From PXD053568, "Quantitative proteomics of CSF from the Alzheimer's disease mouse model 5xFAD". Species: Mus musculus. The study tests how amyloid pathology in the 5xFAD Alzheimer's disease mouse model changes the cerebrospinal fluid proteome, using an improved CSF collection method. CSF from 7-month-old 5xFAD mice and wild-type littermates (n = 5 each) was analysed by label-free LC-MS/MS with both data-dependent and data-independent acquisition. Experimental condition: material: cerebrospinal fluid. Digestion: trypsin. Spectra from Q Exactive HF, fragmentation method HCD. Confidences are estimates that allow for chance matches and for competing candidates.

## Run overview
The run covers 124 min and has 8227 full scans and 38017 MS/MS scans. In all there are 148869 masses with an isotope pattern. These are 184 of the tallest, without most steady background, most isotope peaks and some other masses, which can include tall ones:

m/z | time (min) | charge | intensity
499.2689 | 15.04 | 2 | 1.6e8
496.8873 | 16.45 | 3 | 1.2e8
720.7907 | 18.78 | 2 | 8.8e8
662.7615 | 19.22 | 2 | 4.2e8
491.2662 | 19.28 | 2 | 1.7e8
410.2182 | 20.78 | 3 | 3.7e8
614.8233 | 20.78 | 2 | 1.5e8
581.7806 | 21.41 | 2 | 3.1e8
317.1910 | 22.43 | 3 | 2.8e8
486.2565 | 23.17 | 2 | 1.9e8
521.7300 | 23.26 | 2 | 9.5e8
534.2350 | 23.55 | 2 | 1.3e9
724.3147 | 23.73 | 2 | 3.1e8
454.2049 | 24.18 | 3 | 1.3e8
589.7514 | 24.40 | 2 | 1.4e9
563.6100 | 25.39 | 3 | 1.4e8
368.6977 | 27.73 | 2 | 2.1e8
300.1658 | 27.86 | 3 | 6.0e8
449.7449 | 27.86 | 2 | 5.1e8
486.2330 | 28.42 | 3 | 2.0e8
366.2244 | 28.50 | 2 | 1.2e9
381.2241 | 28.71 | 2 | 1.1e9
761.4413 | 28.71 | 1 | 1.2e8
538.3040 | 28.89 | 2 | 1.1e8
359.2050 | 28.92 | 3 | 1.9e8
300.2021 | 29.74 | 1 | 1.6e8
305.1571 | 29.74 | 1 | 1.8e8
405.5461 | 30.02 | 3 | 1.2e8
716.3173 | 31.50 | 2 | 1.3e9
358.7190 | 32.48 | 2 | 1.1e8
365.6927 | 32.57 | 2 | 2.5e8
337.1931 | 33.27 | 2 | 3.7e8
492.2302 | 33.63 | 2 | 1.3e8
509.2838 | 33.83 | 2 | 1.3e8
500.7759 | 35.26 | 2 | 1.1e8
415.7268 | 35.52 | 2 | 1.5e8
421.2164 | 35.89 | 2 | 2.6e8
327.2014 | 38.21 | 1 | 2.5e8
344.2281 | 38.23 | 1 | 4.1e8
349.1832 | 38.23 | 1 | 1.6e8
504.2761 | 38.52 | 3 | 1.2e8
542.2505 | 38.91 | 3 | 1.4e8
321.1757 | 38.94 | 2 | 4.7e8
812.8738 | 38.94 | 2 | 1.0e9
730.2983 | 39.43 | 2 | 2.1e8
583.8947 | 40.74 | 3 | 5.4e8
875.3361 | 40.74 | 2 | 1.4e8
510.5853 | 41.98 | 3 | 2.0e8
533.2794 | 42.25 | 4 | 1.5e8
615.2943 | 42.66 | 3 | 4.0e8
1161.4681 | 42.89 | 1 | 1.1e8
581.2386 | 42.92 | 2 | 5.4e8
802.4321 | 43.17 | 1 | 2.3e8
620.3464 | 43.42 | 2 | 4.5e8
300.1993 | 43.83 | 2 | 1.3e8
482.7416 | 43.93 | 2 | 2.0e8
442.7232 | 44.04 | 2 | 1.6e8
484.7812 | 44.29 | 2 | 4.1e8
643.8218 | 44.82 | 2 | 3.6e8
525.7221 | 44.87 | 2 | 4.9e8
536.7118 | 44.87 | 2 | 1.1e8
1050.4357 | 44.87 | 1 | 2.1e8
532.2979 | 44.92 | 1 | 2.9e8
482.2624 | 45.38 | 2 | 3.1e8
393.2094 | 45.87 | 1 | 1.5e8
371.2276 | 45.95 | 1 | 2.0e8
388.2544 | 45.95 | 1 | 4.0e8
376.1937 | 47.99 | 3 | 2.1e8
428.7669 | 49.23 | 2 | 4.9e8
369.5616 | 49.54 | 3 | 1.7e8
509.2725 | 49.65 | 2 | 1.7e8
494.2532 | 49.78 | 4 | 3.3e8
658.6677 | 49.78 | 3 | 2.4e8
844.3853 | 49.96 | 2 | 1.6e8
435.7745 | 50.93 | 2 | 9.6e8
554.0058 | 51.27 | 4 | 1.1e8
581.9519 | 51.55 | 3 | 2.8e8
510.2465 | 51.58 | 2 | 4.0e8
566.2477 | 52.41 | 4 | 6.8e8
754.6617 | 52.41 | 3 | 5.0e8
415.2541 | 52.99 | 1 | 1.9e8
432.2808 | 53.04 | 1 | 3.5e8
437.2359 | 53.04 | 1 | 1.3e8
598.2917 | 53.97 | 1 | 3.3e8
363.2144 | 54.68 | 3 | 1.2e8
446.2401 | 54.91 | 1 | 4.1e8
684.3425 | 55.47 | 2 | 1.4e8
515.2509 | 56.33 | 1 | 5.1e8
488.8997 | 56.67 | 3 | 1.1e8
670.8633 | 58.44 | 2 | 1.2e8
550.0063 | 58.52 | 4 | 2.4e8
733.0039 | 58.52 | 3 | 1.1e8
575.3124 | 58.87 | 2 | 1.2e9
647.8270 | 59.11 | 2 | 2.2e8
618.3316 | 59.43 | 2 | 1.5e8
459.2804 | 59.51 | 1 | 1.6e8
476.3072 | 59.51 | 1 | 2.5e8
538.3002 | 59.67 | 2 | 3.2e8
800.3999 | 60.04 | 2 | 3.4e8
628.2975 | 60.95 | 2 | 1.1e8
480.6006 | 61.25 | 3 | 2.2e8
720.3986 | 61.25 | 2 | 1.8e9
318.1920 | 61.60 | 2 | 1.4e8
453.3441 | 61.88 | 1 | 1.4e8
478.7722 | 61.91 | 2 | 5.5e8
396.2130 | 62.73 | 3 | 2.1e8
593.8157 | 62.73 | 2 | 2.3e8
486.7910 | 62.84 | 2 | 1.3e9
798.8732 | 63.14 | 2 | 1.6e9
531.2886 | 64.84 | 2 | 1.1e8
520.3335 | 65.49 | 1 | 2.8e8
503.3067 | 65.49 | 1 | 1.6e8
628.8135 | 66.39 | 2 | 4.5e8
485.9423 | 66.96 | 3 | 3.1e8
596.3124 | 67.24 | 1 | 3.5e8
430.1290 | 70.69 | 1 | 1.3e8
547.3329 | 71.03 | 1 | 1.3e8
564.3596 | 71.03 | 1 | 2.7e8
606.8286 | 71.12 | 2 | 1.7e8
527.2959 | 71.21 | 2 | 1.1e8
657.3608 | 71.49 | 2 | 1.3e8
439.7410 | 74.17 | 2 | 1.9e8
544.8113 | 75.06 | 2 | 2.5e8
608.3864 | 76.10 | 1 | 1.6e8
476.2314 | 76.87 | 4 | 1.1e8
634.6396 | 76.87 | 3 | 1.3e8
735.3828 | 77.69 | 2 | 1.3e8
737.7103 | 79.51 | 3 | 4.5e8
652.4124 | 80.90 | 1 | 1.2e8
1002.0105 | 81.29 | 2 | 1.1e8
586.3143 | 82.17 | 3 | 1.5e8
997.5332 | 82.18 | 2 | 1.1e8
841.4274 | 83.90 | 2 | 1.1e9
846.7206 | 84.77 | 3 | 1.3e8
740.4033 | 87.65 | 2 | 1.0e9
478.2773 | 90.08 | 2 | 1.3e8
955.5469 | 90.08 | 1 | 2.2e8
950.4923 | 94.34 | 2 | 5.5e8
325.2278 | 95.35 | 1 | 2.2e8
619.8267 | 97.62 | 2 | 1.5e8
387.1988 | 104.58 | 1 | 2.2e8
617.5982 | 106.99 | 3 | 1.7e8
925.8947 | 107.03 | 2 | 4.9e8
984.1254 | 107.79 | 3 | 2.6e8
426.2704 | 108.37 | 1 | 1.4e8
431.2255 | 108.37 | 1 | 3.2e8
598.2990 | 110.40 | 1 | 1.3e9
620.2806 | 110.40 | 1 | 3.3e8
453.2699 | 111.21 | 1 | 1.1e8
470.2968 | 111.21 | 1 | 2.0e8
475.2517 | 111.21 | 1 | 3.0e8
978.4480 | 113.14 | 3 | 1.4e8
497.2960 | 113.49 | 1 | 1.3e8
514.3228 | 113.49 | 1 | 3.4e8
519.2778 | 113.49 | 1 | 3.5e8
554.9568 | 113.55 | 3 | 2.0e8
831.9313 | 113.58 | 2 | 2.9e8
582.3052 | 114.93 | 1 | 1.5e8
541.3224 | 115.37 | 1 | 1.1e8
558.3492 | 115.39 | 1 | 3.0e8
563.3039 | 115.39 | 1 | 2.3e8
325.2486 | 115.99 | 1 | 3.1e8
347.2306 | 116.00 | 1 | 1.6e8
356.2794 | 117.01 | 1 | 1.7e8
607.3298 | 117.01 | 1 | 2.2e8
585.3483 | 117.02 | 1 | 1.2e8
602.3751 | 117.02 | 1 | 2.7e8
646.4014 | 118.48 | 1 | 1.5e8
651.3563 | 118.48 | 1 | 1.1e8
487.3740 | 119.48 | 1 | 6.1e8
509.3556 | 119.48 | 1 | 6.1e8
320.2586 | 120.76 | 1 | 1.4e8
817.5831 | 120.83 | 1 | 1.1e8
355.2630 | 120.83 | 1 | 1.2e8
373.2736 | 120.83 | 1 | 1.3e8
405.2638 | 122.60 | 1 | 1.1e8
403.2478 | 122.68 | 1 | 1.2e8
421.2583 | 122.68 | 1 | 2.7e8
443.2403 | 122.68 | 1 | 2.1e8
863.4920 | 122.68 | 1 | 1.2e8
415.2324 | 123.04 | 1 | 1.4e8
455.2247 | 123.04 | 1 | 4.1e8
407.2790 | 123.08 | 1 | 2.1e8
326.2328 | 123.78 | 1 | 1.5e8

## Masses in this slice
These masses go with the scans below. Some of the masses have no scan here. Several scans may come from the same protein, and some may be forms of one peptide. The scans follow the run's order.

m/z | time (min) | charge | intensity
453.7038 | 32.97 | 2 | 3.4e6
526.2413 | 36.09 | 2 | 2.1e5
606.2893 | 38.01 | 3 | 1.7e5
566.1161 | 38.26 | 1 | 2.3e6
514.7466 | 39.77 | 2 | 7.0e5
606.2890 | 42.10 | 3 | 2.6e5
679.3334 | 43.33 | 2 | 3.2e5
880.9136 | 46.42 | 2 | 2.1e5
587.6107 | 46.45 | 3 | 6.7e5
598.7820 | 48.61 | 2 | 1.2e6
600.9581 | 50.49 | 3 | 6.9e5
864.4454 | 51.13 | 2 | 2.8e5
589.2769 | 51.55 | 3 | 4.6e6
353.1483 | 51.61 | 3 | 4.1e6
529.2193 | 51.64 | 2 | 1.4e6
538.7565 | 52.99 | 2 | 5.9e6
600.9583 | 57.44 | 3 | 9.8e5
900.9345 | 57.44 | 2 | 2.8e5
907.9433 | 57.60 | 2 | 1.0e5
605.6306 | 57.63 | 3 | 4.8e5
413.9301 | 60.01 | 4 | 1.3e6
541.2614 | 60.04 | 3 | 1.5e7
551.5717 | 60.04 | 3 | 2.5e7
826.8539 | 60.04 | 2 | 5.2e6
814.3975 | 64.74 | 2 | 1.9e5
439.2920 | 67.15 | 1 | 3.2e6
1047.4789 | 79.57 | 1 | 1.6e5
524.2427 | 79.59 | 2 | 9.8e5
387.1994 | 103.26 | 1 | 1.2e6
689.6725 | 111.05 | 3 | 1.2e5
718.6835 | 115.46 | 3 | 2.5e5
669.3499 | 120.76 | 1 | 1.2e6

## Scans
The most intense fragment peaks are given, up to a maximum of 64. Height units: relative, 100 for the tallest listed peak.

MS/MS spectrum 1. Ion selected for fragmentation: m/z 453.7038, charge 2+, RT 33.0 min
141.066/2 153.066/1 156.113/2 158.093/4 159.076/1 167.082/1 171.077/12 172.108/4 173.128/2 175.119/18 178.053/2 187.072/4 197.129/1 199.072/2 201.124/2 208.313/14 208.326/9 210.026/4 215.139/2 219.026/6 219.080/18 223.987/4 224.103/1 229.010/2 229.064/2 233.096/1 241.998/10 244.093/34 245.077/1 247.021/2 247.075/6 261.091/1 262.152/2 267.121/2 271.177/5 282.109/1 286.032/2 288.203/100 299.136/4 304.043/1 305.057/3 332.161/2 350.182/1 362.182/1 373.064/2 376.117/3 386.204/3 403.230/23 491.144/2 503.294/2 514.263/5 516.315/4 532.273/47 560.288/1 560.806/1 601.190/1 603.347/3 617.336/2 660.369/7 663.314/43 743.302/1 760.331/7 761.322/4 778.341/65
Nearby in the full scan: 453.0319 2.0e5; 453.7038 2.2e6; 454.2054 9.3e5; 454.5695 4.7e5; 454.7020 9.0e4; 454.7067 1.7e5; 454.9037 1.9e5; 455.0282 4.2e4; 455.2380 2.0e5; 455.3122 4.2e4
Annotation:
288.203 → y2
778.341 → y6
532.273 → y4
663.314 → y5
244.093 → b3
403.230 → y3
175.119 → y1
219.080 → internal-DM-CO
760.331 → y6-H2O
247.075 → internal-DM
514.263 → y4-H2O
271.177 → y2-NH3
158.093 → y1-NH3
187.072 → internal-AD
376.117 → internal-DME
386.204 → y3-NH3
491.144 → internal-DMED
332.161 → y5^2+
159.076 → internal-AD-CO
601.190 → b6-H2O
261.091 → internal-ME
233.096 → internal-ME-CO
245.077 → internal-ED
Leading candidate: GADMEDLR
Estimated probability: 0.99
From: Apolipoprotein E (Apoe, P08226)

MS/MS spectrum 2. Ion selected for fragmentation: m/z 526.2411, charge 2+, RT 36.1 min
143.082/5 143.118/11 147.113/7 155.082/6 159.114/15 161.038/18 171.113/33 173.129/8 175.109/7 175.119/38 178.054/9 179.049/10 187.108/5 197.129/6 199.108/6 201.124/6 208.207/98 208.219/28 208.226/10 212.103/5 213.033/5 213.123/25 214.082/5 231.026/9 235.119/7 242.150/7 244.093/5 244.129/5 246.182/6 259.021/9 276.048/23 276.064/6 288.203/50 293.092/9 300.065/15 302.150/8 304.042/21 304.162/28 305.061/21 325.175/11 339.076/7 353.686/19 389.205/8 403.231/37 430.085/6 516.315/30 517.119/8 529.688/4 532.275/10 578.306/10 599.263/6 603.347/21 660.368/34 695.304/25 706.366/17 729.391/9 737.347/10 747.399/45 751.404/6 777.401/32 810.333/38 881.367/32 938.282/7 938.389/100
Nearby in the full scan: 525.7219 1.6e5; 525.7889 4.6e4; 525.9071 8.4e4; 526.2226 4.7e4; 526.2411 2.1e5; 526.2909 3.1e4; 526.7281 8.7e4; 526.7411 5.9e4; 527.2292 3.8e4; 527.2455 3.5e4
Against scan 1, the neutral mass is about 145.07 Da heavier. Recurring here: that scan's y1, y2, y3 and y4.
Annotation:
938.389 → y8
288.203 → y2
175.119 → y1
810.333 → y6
403.231 → y3
171.113 → b2
881.367 → y7
695.304 → y5
143.118 → a2
532.275 → y4
242.150 → b3
244.093 → internal-GAD
Leading candidate: LGADM(diox)EDLR
Estimated probability: 0.90
From: Apolipoprotein E (Apoe, P08226)

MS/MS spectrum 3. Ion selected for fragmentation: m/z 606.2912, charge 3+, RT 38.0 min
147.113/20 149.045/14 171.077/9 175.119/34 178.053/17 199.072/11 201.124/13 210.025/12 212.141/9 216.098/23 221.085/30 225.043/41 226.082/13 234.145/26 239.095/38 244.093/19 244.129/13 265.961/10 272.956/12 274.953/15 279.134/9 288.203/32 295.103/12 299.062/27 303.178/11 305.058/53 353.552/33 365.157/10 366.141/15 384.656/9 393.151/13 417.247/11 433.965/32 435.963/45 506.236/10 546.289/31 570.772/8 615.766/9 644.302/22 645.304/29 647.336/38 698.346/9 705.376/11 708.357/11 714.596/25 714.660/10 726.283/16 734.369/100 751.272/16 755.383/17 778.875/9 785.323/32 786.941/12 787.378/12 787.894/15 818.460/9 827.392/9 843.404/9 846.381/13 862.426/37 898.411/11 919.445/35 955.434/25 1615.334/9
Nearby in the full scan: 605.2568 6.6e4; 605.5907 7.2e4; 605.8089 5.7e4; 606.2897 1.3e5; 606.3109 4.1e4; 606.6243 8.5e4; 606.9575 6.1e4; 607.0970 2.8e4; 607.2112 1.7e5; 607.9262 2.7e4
Annotation:
734.369 → y6
647.336 → y5
862.426 → y7
919.445 → y8
175.119 → y1
785.323 → b6
288.203 → y2
546.289 → y4
955.434 → b8
216.098 → a2
244.093 → b2
755.383 → y13-CH4SO^2+
226.082 → b2-H2O
787.378 → y13^2+
417.247 → y3
898.411 → b7
778.875 → y13-NH3^2+
384.656 → b6-NH3^2+
Leading candidate: NEVH(cam)TM(ox)LGQSTEEIR
Estimated probability: 0.70
From: Apolipoprotein E (Apoe, P08226), if the peptide is right

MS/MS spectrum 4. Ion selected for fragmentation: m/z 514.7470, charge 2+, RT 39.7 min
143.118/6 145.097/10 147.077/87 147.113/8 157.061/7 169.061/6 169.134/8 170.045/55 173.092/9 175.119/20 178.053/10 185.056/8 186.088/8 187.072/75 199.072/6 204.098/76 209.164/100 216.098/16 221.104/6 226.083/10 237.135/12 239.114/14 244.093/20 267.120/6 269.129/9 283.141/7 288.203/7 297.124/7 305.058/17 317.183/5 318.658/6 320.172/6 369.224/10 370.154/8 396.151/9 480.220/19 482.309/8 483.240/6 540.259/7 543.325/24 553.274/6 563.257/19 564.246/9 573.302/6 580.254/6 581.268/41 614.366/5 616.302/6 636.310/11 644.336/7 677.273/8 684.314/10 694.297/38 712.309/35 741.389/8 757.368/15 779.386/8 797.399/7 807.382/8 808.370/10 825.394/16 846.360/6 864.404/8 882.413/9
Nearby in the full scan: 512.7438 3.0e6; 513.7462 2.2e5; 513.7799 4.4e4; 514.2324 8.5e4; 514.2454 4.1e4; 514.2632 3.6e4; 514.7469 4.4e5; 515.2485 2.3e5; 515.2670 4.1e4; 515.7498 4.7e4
Annotation:
147.077 → y1
204.098 → y2
187.072 → y2-NH3
581.268 → b5
694.297 → b6-H2O
712.309 → b6
244.093 → b2
480.220 → b4
563.257 → b5-H2O
216.098 → a2
825.394 → b7
239.114 → internal-HT
237.135 → internal-VH
808.370 → b7-NH3
226.083 → b2-H2O
684.314 → a6
882.413 → b8
564.246 → b5-NH3
807.382 → b7-H2O
186.088 → y2-H2O
864.404 → b8-H2O
370.154 → internal-HTM
797.399 → a7
483.240 → internal-HTML
221.104 → internal-HT-H2O
553.274 → a5
317.183 → y3
Leading candidate: NEVHTMLGQ
Estimated probability: 0.99
From: Apolipoprotein E (Apoe, P08226)

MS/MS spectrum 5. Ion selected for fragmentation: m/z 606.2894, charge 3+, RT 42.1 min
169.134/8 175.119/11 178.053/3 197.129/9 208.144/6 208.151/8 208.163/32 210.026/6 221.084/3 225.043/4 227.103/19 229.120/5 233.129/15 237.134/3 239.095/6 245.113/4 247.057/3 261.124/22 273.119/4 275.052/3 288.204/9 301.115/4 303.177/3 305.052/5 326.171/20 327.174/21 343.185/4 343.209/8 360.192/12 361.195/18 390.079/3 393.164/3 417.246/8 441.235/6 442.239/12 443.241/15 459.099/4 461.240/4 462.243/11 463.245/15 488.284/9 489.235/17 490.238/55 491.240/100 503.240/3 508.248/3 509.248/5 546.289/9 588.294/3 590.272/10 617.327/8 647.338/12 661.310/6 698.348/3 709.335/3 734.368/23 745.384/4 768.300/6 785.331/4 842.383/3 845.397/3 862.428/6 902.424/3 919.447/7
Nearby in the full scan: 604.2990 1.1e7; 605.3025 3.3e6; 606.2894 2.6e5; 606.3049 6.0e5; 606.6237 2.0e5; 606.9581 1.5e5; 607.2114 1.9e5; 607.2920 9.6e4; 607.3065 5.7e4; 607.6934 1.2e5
Annotation:
734.368 → y6
647.338 → y5
175.119 → y1
546.289 → y4
288.204 → y2
417.246 → y3
919.447 → y8
862.428 → y7
768.300 → b6-NH3
785.331 → b6
273.119 → a2
301.115 → b2
845.397 → y7-NH3
393.164 → b6^2+
902.424 → y8-NH3
709.335 → y12^2+
Leading candidate: (cam)-NEVHTM(ox)LGQSTEEIR
Estimated probability: 0.65
From: Apolipoprotein E (Apoe, P08226), if the peptide is right

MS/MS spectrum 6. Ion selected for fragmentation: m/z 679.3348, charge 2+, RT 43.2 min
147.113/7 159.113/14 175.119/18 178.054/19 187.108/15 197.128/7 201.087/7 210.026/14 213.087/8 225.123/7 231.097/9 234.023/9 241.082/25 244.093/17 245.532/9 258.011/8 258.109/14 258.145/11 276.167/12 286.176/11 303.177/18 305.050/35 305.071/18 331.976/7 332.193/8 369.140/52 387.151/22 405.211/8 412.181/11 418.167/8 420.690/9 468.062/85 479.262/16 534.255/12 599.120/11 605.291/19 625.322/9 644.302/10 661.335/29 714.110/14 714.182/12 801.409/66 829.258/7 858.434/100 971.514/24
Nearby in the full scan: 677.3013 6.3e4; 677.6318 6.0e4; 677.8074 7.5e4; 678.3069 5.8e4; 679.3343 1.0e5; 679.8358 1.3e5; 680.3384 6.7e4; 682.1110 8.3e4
Annotation:
858.434 → y8
801.409 → y7
369.140 → b3-H2O
241.082 → b2-H2O
971.514 → y9
387.151 → b3
605.291 → y5
175.119 → y1
258.109 → internal-EQ
276.167 → y2
534.255 → y4
231.097 → a2
405.211 → y3
201.087 → internal-AE
197.128 → internal-PV
Leading candidate: EEQLGPVAEETR
Estimated probability: 0.99
From: Apolipoprotein E (Apoe, P08226)

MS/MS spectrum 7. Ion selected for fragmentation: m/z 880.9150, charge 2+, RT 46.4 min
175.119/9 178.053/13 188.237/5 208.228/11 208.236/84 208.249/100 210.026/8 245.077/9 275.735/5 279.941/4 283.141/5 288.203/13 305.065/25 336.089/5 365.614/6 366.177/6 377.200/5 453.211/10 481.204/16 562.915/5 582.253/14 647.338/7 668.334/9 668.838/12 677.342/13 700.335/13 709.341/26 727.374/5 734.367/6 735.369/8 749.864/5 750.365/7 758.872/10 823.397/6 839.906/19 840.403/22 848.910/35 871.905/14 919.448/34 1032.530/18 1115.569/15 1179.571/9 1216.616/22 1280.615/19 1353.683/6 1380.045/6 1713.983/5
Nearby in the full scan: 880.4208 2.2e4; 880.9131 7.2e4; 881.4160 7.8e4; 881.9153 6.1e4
Annotation:
848.910 → precursor-CH4SO^2+
919.448 → y8
709.341 → y12^2+
1216.616 → y11-CH4SO
1280.615 → y11
1032.530 → y9
481.204 → b4
1115.569 → y10-CH4SO
582.253 → b5
871.905 → precursor-H2O^2+
677.342 → y12-CH4SO^2+
288.203 → y2
700.335 → y12-H2O^2+
758.872 → y13^2+
453.211 → a4
1179.571 → y10
175.119 → y1
245.077 → b2
647.338 → y5
750.365 → y13-NH3^2+
823.397 → y14^2+
1353.683 → y12-CH4SO
734.367 → y6
366.177 → internal-EVH
749.864 → y13-H2O^2+
Leading candidate: N(deam)EVHTM(ox)LGQSTEEIR
Estimated probability: 0.99
From: Apolipoprotein E (Apoe, P08226)

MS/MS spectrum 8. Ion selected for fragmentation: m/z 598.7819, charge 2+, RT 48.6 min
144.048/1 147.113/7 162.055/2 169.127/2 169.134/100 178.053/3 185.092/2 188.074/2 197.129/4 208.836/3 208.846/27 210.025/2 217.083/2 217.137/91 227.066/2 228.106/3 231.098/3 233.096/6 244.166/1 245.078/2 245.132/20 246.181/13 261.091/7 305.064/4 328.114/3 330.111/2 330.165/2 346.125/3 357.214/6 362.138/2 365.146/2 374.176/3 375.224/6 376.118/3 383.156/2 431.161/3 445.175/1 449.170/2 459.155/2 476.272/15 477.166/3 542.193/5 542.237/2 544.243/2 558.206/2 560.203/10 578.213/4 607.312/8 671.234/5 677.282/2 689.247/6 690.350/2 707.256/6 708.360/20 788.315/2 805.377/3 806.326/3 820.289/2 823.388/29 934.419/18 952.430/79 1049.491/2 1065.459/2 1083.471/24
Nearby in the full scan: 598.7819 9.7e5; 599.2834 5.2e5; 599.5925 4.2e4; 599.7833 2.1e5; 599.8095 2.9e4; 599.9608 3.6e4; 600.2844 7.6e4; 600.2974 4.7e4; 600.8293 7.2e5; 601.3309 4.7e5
Annotation:
217.137 → a2
952.430 → y8
823.388 → y7
1083.471 → y9
245.132 → b2
708.360 → y6
934.419 → y8-H2O
476.272 → y4
246.181 → y2
607.312 → y5
261.091 → internal-ME
147.113 → y1
357.214 → y3-H2O
375.224 → y3
233.096 → internal-TM
328.114 → internal-EDT-H2O
376.118 → internal-MED
805.377 → y7-H2O
477.166 → internal-MEDT
346.125 → internal-EDT
231.098 → internal-TE
374.176 → b3
449.170 → internal-DTMT
690.350 → y6-H2O
330.165 → internal-TEV
542.237 → y9^2+
217.083 → internal-DT
362.138 → internal-MTE
1065.459 → y9-H2O
227.066 → internal-ED-H2O
245.078 → internal-ED
Leading candidate: LMEDTMTEVK
Estimated probability: 0.99
From: Apolipoprotein E (Apoe, P08226)

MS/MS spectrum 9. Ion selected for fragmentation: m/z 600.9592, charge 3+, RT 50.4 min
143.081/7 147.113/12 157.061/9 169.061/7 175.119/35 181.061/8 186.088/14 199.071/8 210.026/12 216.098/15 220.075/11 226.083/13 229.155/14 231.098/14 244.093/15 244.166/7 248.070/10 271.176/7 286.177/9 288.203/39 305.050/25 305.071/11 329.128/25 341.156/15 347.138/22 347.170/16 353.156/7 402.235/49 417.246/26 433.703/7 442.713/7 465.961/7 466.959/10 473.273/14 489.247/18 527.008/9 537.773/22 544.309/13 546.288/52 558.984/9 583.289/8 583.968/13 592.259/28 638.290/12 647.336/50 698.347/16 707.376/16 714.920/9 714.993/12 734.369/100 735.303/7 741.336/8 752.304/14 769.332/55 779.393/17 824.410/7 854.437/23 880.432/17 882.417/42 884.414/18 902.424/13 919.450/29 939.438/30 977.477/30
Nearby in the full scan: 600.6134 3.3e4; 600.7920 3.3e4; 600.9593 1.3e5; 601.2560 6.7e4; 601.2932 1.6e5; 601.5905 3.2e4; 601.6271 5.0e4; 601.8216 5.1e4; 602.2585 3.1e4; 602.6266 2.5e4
Against scan 7, the neutral mass is about 40.04 Da heavier. Recurring here: that scan's y1, y2, y5, y6 and y8.
Annotation:
734.369 → y6
769.332 → b6
546.288 → y4
647.336 → y5
882.417 → b7
288.203 → y2
175.119 → y1
939.438 → b8
919.450 → y8
417.246 → y3
779.393 → y13^2+
244.093 → b2
216.098 → a2
752.304 → b6-NH3
186.088 → internal-GQ
231.098 → internal-TE
902.424 → y8-NH3
226.083 → b2-H2O
638.290 → b5
741.336 → a6
271.176 → y2-NH3
Leading candidate: NEVH(cam)TMLGQSTEEIR
Estimated probability: 0.70
From: Apolipoprotein E (Apoe, P08226), if the peptide is right

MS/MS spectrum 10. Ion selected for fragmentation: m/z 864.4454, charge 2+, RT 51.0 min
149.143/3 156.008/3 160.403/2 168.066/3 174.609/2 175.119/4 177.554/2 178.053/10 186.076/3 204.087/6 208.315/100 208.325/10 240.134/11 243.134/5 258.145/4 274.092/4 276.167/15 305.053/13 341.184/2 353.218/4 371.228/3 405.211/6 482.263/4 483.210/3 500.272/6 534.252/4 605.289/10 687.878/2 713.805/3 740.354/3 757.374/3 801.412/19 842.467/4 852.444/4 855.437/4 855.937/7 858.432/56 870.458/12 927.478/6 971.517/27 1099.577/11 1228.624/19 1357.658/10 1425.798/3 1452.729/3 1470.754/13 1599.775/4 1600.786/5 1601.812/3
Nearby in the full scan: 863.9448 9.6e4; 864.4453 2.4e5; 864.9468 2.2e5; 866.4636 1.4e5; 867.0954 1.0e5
Compared with scan 6, the neutral mass is about 370.22 Da heavier. Recurring here: scan 6's y1, y2, y3, y4, y5, y7, y8 and y9. Shifted by that mass: that scan's b3 to 757.374 (b6 here).
Annotation:
858.432 → y8
971.517 → y9
801.412 → y7
1228.624 → y11
276.167 → y2
1470.754 → y13
870.458 → b7
240.134 → b2-H2O
1099.577 → y10
1357.658 → y12
605.289 → y5
855.937 → precursor-NH3^2+
405.211 → y3
500.272 → b4
927.478 → b8
1600.786 → y14 M+1
243.134 → internal-EL
1599.775 → y14
175.119 → y1
534.252 → y4
258.145 → b2
842.467 → a7
353.218 → b3-H2O
852.444 → b7-H2O
855.437 → precursor-H2O^2+
482.263 → b4-H2O
740.354 → b6-NH3
371.228 → b3
757.374 → b6
1452.729 → b13
Leading candidate: KELEEQLGPVAEETR
Estimated probability: 0.99
From: Apolipoprotein E (Apoe, P08226)

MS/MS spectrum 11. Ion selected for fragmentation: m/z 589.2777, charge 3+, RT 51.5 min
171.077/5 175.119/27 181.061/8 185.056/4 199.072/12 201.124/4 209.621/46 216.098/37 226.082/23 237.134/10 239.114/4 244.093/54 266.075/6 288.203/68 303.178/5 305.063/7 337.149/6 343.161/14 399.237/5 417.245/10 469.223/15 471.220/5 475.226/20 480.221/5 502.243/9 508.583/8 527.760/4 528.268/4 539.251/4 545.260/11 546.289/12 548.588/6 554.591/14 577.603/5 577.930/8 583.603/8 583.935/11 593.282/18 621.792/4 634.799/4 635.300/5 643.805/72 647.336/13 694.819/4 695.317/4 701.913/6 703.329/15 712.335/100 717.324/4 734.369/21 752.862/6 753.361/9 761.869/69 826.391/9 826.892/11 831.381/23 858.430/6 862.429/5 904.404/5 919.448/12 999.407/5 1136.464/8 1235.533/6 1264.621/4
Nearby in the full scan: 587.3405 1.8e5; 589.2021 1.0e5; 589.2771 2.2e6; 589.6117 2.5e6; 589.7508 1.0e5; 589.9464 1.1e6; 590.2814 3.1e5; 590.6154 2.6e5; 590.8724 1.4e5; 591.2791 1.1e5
Annotation: nothing assigned
Leading candidate: no confident match

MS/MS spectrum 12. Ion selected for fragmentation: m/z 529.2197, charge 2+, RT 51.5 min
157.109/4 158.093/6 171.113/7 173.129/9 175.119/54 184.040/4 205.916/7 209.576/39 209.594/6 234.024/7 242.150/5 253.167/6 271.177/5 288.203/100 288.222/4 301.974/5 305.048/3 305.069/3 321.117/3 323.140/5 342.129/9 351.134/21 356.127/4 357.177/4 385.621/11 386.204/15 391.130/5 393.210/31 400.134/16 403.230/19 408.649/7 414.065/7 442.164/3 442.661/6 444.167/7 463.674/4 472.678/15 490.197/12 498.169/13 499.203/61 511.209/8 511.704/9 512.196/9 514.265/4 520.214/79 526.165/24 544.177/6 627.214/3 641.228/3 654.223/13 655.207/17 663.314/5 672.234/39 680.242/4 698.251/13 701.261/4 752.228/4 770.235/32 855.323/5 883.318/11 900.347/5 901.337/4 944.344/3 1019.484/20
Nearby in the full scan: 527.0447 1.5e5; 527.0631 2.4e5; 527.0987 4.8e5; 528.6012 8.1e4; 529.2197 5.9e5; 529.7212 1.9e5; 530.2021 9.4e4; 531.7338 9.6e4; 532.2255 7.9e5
Annotation: nothing assigned
Leading candidate: no reliable match

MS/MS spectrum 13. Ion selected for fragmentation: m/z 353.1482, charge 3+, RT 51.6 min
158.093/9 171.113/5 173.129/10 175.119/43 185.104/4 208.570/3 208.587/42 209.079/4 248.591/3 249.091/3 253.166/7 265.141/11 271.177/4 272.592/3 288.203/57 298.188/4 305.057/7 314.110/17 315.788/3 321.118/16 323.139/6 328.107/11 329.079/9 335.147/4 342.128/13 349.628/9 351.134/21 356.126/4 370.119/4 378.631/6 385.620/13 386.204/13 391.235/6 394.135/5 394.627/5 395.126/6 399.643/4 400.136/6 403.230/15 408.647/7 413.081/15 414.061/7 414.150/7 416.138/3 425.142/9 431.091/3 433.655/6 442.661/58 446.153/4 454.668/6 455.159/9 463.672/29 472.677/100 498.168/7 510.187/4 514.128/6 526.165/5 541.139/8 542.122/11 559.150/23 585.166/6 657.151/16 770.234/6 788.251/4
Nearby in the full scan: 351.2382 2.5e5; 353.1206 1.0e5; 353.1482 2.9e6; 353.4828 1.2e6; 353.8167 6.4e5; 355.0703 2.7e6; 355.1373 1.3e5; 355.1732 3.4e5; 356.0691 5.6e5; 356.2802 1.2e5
Against scan 2, this peptide measures about 5.96 Da heavier. The peaks in common include scan 2's b2, y1, y2 and y3.
Annotation:
472.677 → y8^2+
288.203 → y2
175.119 → y1
463.672 → y8-H2O^2+
351.134 → y5^2+
403.230 → y3
386.204 → y3-NH3
342.128 → y5-H2O^2+
158.093 → y1-NH3
408.647 → y6^2+
770.234 → b7
400.136 → y6-NH3^2+
171.113 → b2
399.643 → y6-H2O^2+
271.177 → y2-NH3
Leading candidate: LGADMEDLR with a calcium ion in place of two protons (+37.947 Da) (unlocalised)
Estimated probability: 0.90
From: Apolipoprotein E (Apoe, P08226)

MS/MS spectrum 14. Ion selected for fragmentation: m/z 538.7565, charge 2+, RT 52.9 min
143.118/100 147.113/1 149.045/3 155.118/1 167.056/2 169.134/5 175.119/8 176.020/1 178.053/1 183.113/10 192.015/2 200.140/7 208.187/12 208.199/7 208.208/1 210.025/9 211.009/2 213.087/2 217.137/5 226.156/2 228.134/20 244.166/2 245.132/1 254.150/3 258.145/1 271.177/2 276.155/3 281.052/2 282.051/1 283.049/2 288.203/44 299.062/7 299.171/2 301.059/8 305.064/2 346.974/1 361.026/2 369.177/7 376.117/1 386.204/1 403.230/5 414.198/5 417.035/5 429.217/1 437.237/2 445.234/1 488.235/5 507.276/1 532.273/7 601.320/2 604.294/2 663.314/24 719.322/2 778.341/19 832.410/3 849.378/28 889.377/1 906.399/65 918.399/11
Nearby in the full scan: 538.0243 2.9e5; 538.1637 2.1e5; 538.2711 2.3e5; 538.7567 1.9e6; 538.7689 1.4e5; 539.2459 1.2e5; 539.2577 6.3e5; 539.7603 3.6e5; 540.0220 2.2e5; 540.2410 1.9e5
Relative to scan 13, this peptide measures about 19.08 Da heavier. Recurring here: scan 13's y1, y2 and y3.
Annotation:
143.118 → a1
906.399 → y8
288.203 → y2
849.378 → y7
663.314 → y5
228.134 → b2
778.341 → y6
175.119 → y1
532.273 → y4
200.140 → a2
414.198 → b4
403.230 → y3
271.177 → a3
299.171 → b3
386.204 → y3-NH3
889.377 → y8-NH3
376.117 → internal-DME
Leading candidate: (cam)-LGADMEDLR
Estimated probability: 0.85
From: Apolipoprotein E (Apoe, P08226)

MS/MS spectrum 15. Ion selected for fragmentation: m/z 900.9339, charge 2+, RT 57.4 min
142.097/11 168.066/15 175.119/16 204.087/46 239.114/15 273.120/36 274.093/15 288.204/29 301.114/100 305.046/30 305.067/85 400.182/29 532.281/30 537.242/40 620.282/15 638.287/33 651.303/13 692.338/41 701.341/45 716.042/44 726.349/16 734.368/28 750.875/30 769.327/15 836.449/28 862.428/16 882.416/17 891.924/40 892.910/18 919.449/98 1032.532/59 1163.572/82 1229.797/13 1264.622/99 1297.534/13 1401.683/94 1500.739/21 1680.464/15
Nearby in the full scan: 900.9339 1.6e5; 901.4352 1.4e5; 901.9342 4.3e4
Relative to scan 7, this peptide measures about 40.04 Da heavier. The peaks in common include that scan's y1, y2, y6, y8 and y9.
Annotation:
301.114 → b2
1264.622 → y11
919.449 → y8
1401.683 → y12
1163.572 → y10
1032.532 → y9
701.341 → y12^2+
692.338 → y12-H2O^2+
537.242 → b4
891.924 → precursor-H2O^2+
273.120 → a2
638.287 → b5
750.875 → y13^2+
400.182 → b3
288.204 → y2
734.368 → y6
1500.739 → y13
882.416 → b7
862.428 → y7
175.119 → y1
620.282 → b5-H2O
239.114 → internal-HT
769.327 → b6
Leading candidate: (cam)-NEVHTMLGQSTEEIR
Estimated probability: 0.65
Also possible: NE(cam)VHTMLGQSTEEIR - 0.05
The doubt is over which residue is modified.
From: Apolipoprotein E (Apoe, P08226), if the peptide is right

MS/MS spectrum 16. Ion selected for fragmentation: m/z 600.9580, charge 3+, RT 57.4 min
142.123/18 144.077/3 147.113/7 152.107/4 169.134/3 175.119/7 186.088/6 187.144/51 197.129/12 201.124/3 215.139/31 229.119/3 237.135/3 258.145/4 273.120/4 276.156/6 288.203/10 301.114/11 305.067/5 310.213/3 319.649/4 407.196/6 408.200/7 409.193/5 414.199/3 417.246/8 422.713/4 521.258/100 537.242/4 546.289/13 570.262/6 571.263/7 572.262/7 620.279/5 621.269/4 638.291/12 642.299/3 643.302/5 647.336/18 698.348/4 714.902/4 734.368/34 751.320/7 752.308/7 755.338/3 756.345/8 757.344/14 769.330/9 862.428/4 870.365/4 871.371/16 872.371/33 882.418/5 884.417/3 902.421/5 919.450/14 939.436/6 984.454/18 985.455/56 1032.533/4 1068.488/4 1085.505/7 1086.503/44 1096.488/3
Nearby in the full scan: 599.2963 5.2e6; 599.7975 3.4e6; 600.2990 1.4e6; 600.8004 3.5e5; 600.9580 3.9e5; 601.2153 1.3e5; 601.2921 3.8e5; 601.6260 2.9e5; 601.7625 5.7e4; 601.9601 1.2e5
Against scan 7, this peptide measures about 40.04 Da heavier. The peaks in common include that scan's y1, y2, y5, y6, y8 and y9.
Annotation:
734.368 → y6
647.336 → y5
919.450 → y8
546.289 → y4
638.291 → b5
301.114 → b2
288.203 → y2
769.330 → b6
417.246 → y3
751.320 → b6-H2O
175.119 → y1
752.308 → b6-NH3
939.436 → b8
620.279 → b5-H2O
882.418 → b7
902.421 → y8-NH3
862.428 → y7
273.120 → a2
1032.533 → y9
422.713 → y7-H2O^2+
537.242 → b4
621.269 → b5-NH3
319.649 → b5^2+
144.077 → a1
Leading candidate: (cam)-NEVHTMLGQSTEEIR
Estimated probability: 0.65
Also possible: NE(cam)VHTMLGQSTEEIR - 0.05
The doubt is over which residue is modified.
From: Apolipoprotein E (Apoe, P08226), if the peptide is right

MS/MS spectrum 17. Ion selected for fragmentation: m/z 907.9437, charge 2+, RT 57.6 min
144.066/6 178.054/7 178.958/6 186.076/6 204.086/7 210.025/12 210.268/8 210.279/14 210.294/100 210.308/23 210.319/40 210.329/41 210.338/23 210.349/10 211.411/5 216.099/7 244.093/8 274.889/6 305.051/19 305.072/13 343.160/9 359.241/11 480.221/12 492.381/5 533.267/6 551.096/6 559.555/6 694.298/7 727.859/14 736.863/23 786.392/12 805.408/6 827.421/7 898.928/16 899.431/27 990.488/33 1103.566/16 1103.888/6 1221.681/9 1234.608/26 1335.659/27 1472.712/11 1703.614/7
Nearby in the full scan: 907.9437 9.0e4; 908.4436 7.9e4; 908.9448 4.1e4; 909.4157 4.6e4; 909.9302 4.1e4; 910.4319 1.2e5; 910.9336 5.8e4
Relative to scan 4, the neutral mass is about 786.39 Da heavier. The peaks in common include scan 4's b2 and b4. Moved by the same mass: that scan's y2 to 990.488 (y9 here), y3 to 1103.566 (y10 here).
Annotation:
990.488 → y9
899.431 → precursor-NH3^2+
1335.659 → y12
1234.608 → y11
736.863 → y13^2+
898.928 → precursor-H2O^2+
1103.566 → y10
727.859 → y13-H2O^2+
786.392 → y14^2+
480.221 → b4
1472.712 → y13
359.241 → y3
343.160 → b3
244.093 → b2
216.099 → a2
694.298 → b6-H2O
805.408 → y7
Leading candidate: NEVHTMLGQSTEEIRA
Estimated probability: 0.99
From: Apolipoprotein E (Apoe, P08226)

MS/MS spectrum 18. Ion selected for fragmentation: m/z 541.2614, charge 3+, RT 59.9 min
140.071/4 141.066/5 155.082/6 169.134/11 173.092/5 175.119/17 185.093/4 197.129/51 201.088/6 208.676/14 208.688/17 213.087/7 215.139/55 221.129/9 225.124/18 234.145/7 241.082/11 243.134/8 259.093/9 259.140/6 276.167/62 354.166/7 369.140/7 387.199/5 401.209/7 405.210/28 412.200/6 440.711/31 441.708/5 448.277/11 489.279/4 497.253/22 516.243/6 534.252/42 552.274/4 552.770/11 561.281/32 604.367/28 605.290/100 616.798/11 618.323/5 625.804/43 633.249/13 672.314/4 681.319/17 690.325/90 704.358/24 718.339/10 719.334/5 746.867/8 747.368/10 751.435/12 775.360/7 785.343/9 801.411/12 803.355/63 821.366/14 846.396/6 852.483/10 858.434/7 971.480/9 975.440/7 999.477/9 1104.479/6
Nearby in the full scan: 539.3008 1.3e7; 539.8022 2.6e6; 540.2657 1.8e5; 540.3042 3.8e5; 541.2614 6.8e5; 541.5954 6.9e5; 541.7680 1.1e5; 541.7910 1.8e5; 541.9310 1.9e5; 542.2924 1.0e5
Annotation: nothing assigned
Leading candidate: not identified

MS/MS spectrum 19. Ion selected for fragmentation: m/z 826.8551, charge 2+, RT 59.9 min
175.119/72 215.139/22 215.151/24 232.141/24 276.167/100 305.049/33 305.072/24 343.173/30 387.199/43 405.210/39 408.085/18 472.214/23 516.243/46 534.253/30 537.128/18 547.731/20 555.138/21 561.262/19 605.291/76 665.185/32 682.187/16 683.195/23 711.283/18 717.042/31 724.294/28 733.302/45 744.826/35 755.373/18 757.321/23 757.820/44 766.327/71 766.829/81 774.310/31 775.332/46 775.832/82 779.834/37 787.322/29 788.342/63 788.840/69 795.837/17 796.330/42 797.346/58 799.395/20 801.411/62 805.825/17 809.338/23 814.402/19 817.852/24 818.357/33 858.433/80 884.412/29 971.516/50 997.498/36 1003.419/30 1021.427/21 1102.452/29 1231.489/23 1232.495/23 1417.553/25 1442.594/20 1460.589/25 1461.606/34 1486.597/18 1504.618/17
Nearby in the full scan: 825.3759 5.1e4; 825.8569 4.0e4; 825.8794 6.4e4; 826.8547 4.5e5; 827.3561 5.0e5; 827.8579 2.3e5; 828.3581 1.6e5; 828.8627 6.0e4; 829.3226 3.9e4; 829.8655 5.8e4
Compared with scan 10, the neutral mass is about 75.18 Da lighter. Recurring here: that scan's y1, y2, y3, y4, y5, y7, y8 and y9. Moved by the same mass: scan 10's b6 to 682.187 (b5 here).
Annotation:
276.167 → y2
858.433 → y8
605.291 → y5
175.119 → y1
801.411 → y7
971.516 → y9
516.243 → y4-H2O
387.199 → y3-H2O
405.210 → y3
818.357 → precursor-H2O^2+ M+1
534.253 → y4
1460.589 → b13-H2O
817.852 → precursor-H2O^2+
215.139 → a2
682.187 → b5
Leading candidate: ELEEQLGPVAEETR plus an iron(III) ion in place of three protons (+52.911 Da), site not determined
Estimated probability: 0.90
From: Apolipoprotein E (Apoe, P08226)

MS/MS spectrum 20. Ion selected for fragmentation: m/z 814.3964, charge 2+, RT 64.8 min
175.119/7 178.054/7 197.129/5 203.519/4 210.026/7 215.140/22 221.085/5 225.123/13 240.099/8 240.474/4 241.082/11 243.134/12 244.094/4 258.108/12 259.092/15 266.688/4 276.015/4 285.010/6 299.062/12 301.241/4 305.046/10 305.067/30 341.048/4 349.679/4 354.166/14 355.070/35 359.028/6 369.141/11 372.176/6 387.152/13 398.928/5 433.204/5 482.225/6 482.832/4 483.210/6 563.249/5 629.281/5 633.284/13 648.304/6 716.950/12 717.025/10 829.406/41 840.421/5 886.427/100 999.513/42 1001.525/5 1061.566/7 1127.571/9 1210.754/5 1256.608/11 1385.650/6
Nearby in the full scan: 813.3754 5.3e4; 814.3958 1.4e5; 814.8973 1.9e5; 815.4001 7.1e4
Annotation:
886.427 → y8
999.513 → y9
829.406 → y7
215.140 → a2
259.092 → internal-EE
354.166 → b3-H2O
633.284 → y5
387.152 → internal-EEQ
225.123 → b2-H2O
243.134 → b2
258.108 → internal-EQ
369.141 → internal-EEQ-H2O
1256.608 → y11
241.082 → internal-EE-H2O
1127.571 → y10
240.099 → internal-EQ-H2O
175.119 → y1
483.210 → b4-H2O
372.176 → b3
1385.650 → y12
433.204 → y3
197.129 → internal-PV
629.281 → b5
Leading candidate: ELEEQLGPVAEET(fo)R
Estimated probability: 0.90
From: Apolipoprotein E (Apoe, P08226)

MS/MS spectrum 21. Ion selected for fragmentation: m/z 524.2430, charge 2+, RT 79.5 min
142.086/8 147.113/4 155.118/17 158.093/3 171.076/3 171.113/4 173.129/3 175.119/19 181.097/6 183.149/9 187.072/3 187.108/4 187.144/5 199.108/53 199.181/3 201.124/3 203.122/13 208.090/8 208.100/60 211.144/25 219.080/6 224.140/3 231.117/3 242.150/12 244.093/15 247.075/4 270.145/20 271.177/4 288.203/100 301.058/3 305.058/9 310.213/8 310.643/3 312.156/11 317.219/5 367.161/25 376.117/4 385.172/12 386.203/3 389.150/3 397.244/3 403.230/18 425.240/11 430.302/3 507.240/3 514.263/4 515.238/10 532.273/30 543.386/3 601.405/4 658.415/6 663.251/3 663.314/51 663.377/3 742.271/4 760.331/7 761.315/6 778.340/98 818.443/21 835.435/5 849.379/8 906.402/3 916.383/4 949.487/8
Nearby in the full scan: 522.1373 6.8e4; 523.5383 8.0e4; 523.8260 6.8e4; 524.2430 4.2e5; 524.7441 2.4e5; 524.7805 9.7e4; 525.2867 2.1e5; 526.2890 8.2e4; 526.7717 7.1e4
Relative to scan 14, the neutral mass is about 29.03 Da lighter. Shared peaks include that scan's y1, y2, y3, y4, y5, y6, y7 and y8. Shifted by that mass: scan 14's b2 to 199.108, b3 to 270.145, b4 to 385.172.
Annotation:
288.203 → y2
778.340 → y6
199.108 → b2
663.314 → y5
532.273 → y4
367.161 → b4-H2O
270.145 → b3
175.119 → y1
403.230 → y3
244.093 → internal-GAD
242.150 → a3
385.172 → b4
515.238 → precursor-H2O^2+
849.379 → y7
142.086 → b1
760.331 → y6-H2O
761.315 → y6-NH3
181.097 → b2-H2O
219.080 → internal-DM-CO
742.271 → b7-H2O
271.177 → y2-NH3
376.117 → internal-DME
514.263 → y4-H2O
171.113 → a2
247.075 → internal-DM
187.072 → internal-AD
386.203 → y3-NH3
906.402 → y8
158.093 → y1-NH3
Leading candidate: (fo)-LGADMEDLR
Estimated probability: 0.90
From: Apolipoprotein E (Apoe, P08226)

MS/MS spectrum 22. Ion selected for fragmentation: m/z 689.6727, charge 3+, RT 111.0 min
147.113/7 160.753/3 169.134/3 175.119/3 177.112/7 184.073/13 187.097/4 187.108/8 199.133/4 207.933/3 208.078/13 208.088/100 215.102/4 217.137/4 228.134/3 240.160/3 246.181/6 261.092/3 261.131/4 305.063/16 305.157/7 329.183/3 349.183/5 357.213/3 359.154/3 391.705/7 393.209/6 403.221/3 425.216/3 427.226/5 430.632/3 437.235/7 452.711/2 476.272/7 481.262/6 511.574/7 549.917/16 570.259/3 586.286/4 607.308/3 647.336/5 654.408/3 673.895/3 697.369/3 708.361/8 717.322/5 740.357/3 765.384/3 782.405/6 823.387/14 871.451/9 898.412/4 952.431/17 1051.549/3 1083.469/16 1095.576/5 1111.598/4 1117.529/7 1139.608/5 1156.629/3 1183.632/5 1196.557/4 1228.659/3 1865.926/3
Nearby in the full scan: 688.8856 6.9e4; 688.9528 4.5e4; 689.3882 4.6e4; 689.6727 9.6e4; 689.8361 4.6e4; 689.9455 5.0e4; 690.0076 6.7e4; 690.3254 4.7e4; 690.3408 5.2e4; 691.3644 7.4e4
Relative to scan 8, the neutral mass is about 870.45 Da heavier. Recurring here: scan 8's y1, y2, y4, y5, y6, y7, y8 and y9.
Annotation:
952.431 → y8
1083.469 → y9
823.387 → y7
871.451 → b8
708.361 → y6
147.113 → y1
476.272 → y4
782.405 → b7-H2O
246.181 → y2
586.286 → b5
1196.557 → y10
359.154 → internal-TQE
357.213 → y3-H2O
228.134 → b2
607.308 → y5
329.183 → b3
Leading candidate: QVTQELTALMEDTMTEVK
Estimated probability: 0.98
From: Apolipoprotein E (Apoe, P08226)

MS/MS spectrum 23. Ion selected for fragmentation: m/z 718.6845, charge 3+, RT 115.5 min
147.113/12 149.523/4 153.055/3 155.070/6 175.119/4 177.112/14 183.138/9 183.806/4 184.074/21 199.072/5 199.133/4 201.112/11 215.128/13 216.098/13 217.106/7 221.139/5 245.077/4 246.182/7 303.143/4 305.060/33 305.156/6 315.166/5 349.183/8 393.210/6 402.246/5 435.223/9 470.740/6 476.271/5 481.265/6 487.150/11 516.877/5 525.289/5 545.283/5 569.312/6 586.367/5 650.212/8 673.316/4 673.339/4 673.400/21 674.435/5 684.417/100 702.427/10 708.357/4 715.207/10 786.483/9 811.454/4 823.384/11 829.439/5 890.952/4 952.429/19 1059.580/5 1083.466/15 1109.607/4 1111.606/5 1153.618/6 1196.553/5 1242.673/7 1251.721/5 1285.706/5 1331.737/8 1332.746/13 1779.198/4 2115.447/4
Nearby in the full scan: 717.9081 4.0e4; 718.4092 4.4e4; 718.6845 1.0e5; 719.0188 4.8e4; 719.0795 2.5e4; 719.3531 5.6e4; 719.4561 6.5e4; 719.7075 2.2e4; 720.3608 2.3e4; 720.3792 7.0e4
Against scan 22, this peptide measures about 87.04 Da heavier. Shared peaks include scan 22's y1, y2, y4, y6, y7, y8, y9 and y10. Shifted by that mass: that scan's b2 to 315.166 (b3 here), b5 to 673.316 (b6 here).
Annotation:
952.429 → y8
1083.466 → y9
216.098 → b2
147.113 → y1
823.384 → y7
246.182 → y2
1196.553 → y10
476.271 → y4
315.166 → b3
199.072 → b2-NH3
708.357 → y6
673.316 → b6
Leading candidate: SQVTQELTALMEDTMTEVK
Estimated probability: 0.99
From: Apolipoprotein E (Apoe, P08226)

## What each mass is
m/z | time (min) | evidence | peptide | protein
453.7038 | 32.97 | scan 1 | GADMEDLR | Apoe
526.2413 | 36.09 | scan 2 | LGADM(diox)EDLR | Apoe
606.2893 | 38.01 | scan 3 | NEVH(cam)TM(ox)LGQSTEEIR (uncertain) | Apoe, if the peptide is right
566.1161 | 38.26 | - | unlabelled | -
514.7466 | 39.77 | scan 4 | NEVHTMLGQ | Apoe
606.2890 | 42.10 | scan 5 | (cam)-NEVHTM(ox)LGQSTEEIR (uncertain) | Apoe, if the peptide is right
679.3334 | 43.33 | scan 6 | EEQLGPVAEETR | Apoe
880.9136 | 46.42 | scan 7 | N(deam)EVHTM(ox)LGQSTEEIR | Apoe
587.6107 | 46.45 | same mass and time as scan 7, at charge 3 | N(deam)EVHTM(ox)LGQSTEEIR | Apoe
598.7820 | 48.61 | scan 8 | LMEDTMTEVK | Apoe
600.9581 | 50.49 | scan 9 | NEVH(cam)TMLGQSTEEIR (uncertain) | Apoe, if the peptide is right
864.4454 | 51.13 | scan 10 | KELEEQLGPVAEETR | Apoe
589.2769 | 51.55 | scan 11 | unlabelled | -
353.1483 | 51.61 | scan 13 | LGADMEDLR with a calcium ion in place of two protons (+37.947 Da); the site is not settled | Apoe
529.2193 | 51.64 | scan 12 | unlabelled | -
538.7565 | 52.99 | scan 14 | (cam)-LGADMEDLR | Apoe
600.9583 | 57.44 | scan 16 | (cam)-NEVHTMLGQSTEEIR (uncertain) | Apoe, if the peptide is right
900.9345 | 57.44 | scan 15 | (cam)-NEVHTMLGQSTEEIR (uncertain) | Apoe, if the peptide is right
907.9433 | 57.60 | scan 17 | NEVHTMLGQSTEEIRA | Apoe
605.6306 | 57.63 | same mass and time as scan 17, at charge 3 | NEVHTMLGQSTEEIRA | Apoe
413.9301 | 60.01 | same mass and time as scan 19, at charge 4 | ELEEQLGPVAEETR and an iron(III) ion in place of three protons (+52.911 Da), position not fixed by the fragments | Apoe
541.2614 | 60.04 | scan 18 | unlabelled | -
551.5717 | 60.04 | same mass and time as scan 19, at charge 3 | ELEEQLGPVAEETR + an iron(III) ion in place of three protons (+52.911 Da) (site open) | Apoe
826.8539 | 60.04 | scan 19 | ELEEQLGPVAEETR and an iron(III) ion in place of three protons (+52.911 Da), position not fixed by the fragments | Apoe
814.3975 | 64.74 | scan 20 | ELEEQLGPVAEET(fo)R | Apoe
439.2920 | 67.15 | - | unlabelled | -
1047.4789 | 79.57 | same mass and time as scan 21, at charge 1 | (fo)-LGADMEDLR | Apoe
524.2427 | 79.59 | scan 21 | (fo)-LGADMEDLR | Apoe
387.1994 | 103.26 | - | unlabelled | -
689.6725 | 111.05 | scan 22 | QVTQELTALMEDTMTEVK | Apoe
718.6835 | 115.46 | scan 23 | SQVTQELTALMEDTMTEVK | Apoe
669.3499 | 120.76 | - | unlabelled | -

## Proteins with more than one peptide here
- Scans 1, 2, 4, 6, 7, 8, 10, 13, 14, 17, 19, 20, 21, 22 and 23: 11 peptides of Apolipoprotein E (Apoe, P08226). These scans cover residues 64-82, 86-100, 114-122 and 130-145 of its 311 residues. Scans 3, 5, 9, 15 and 16 may belong here too.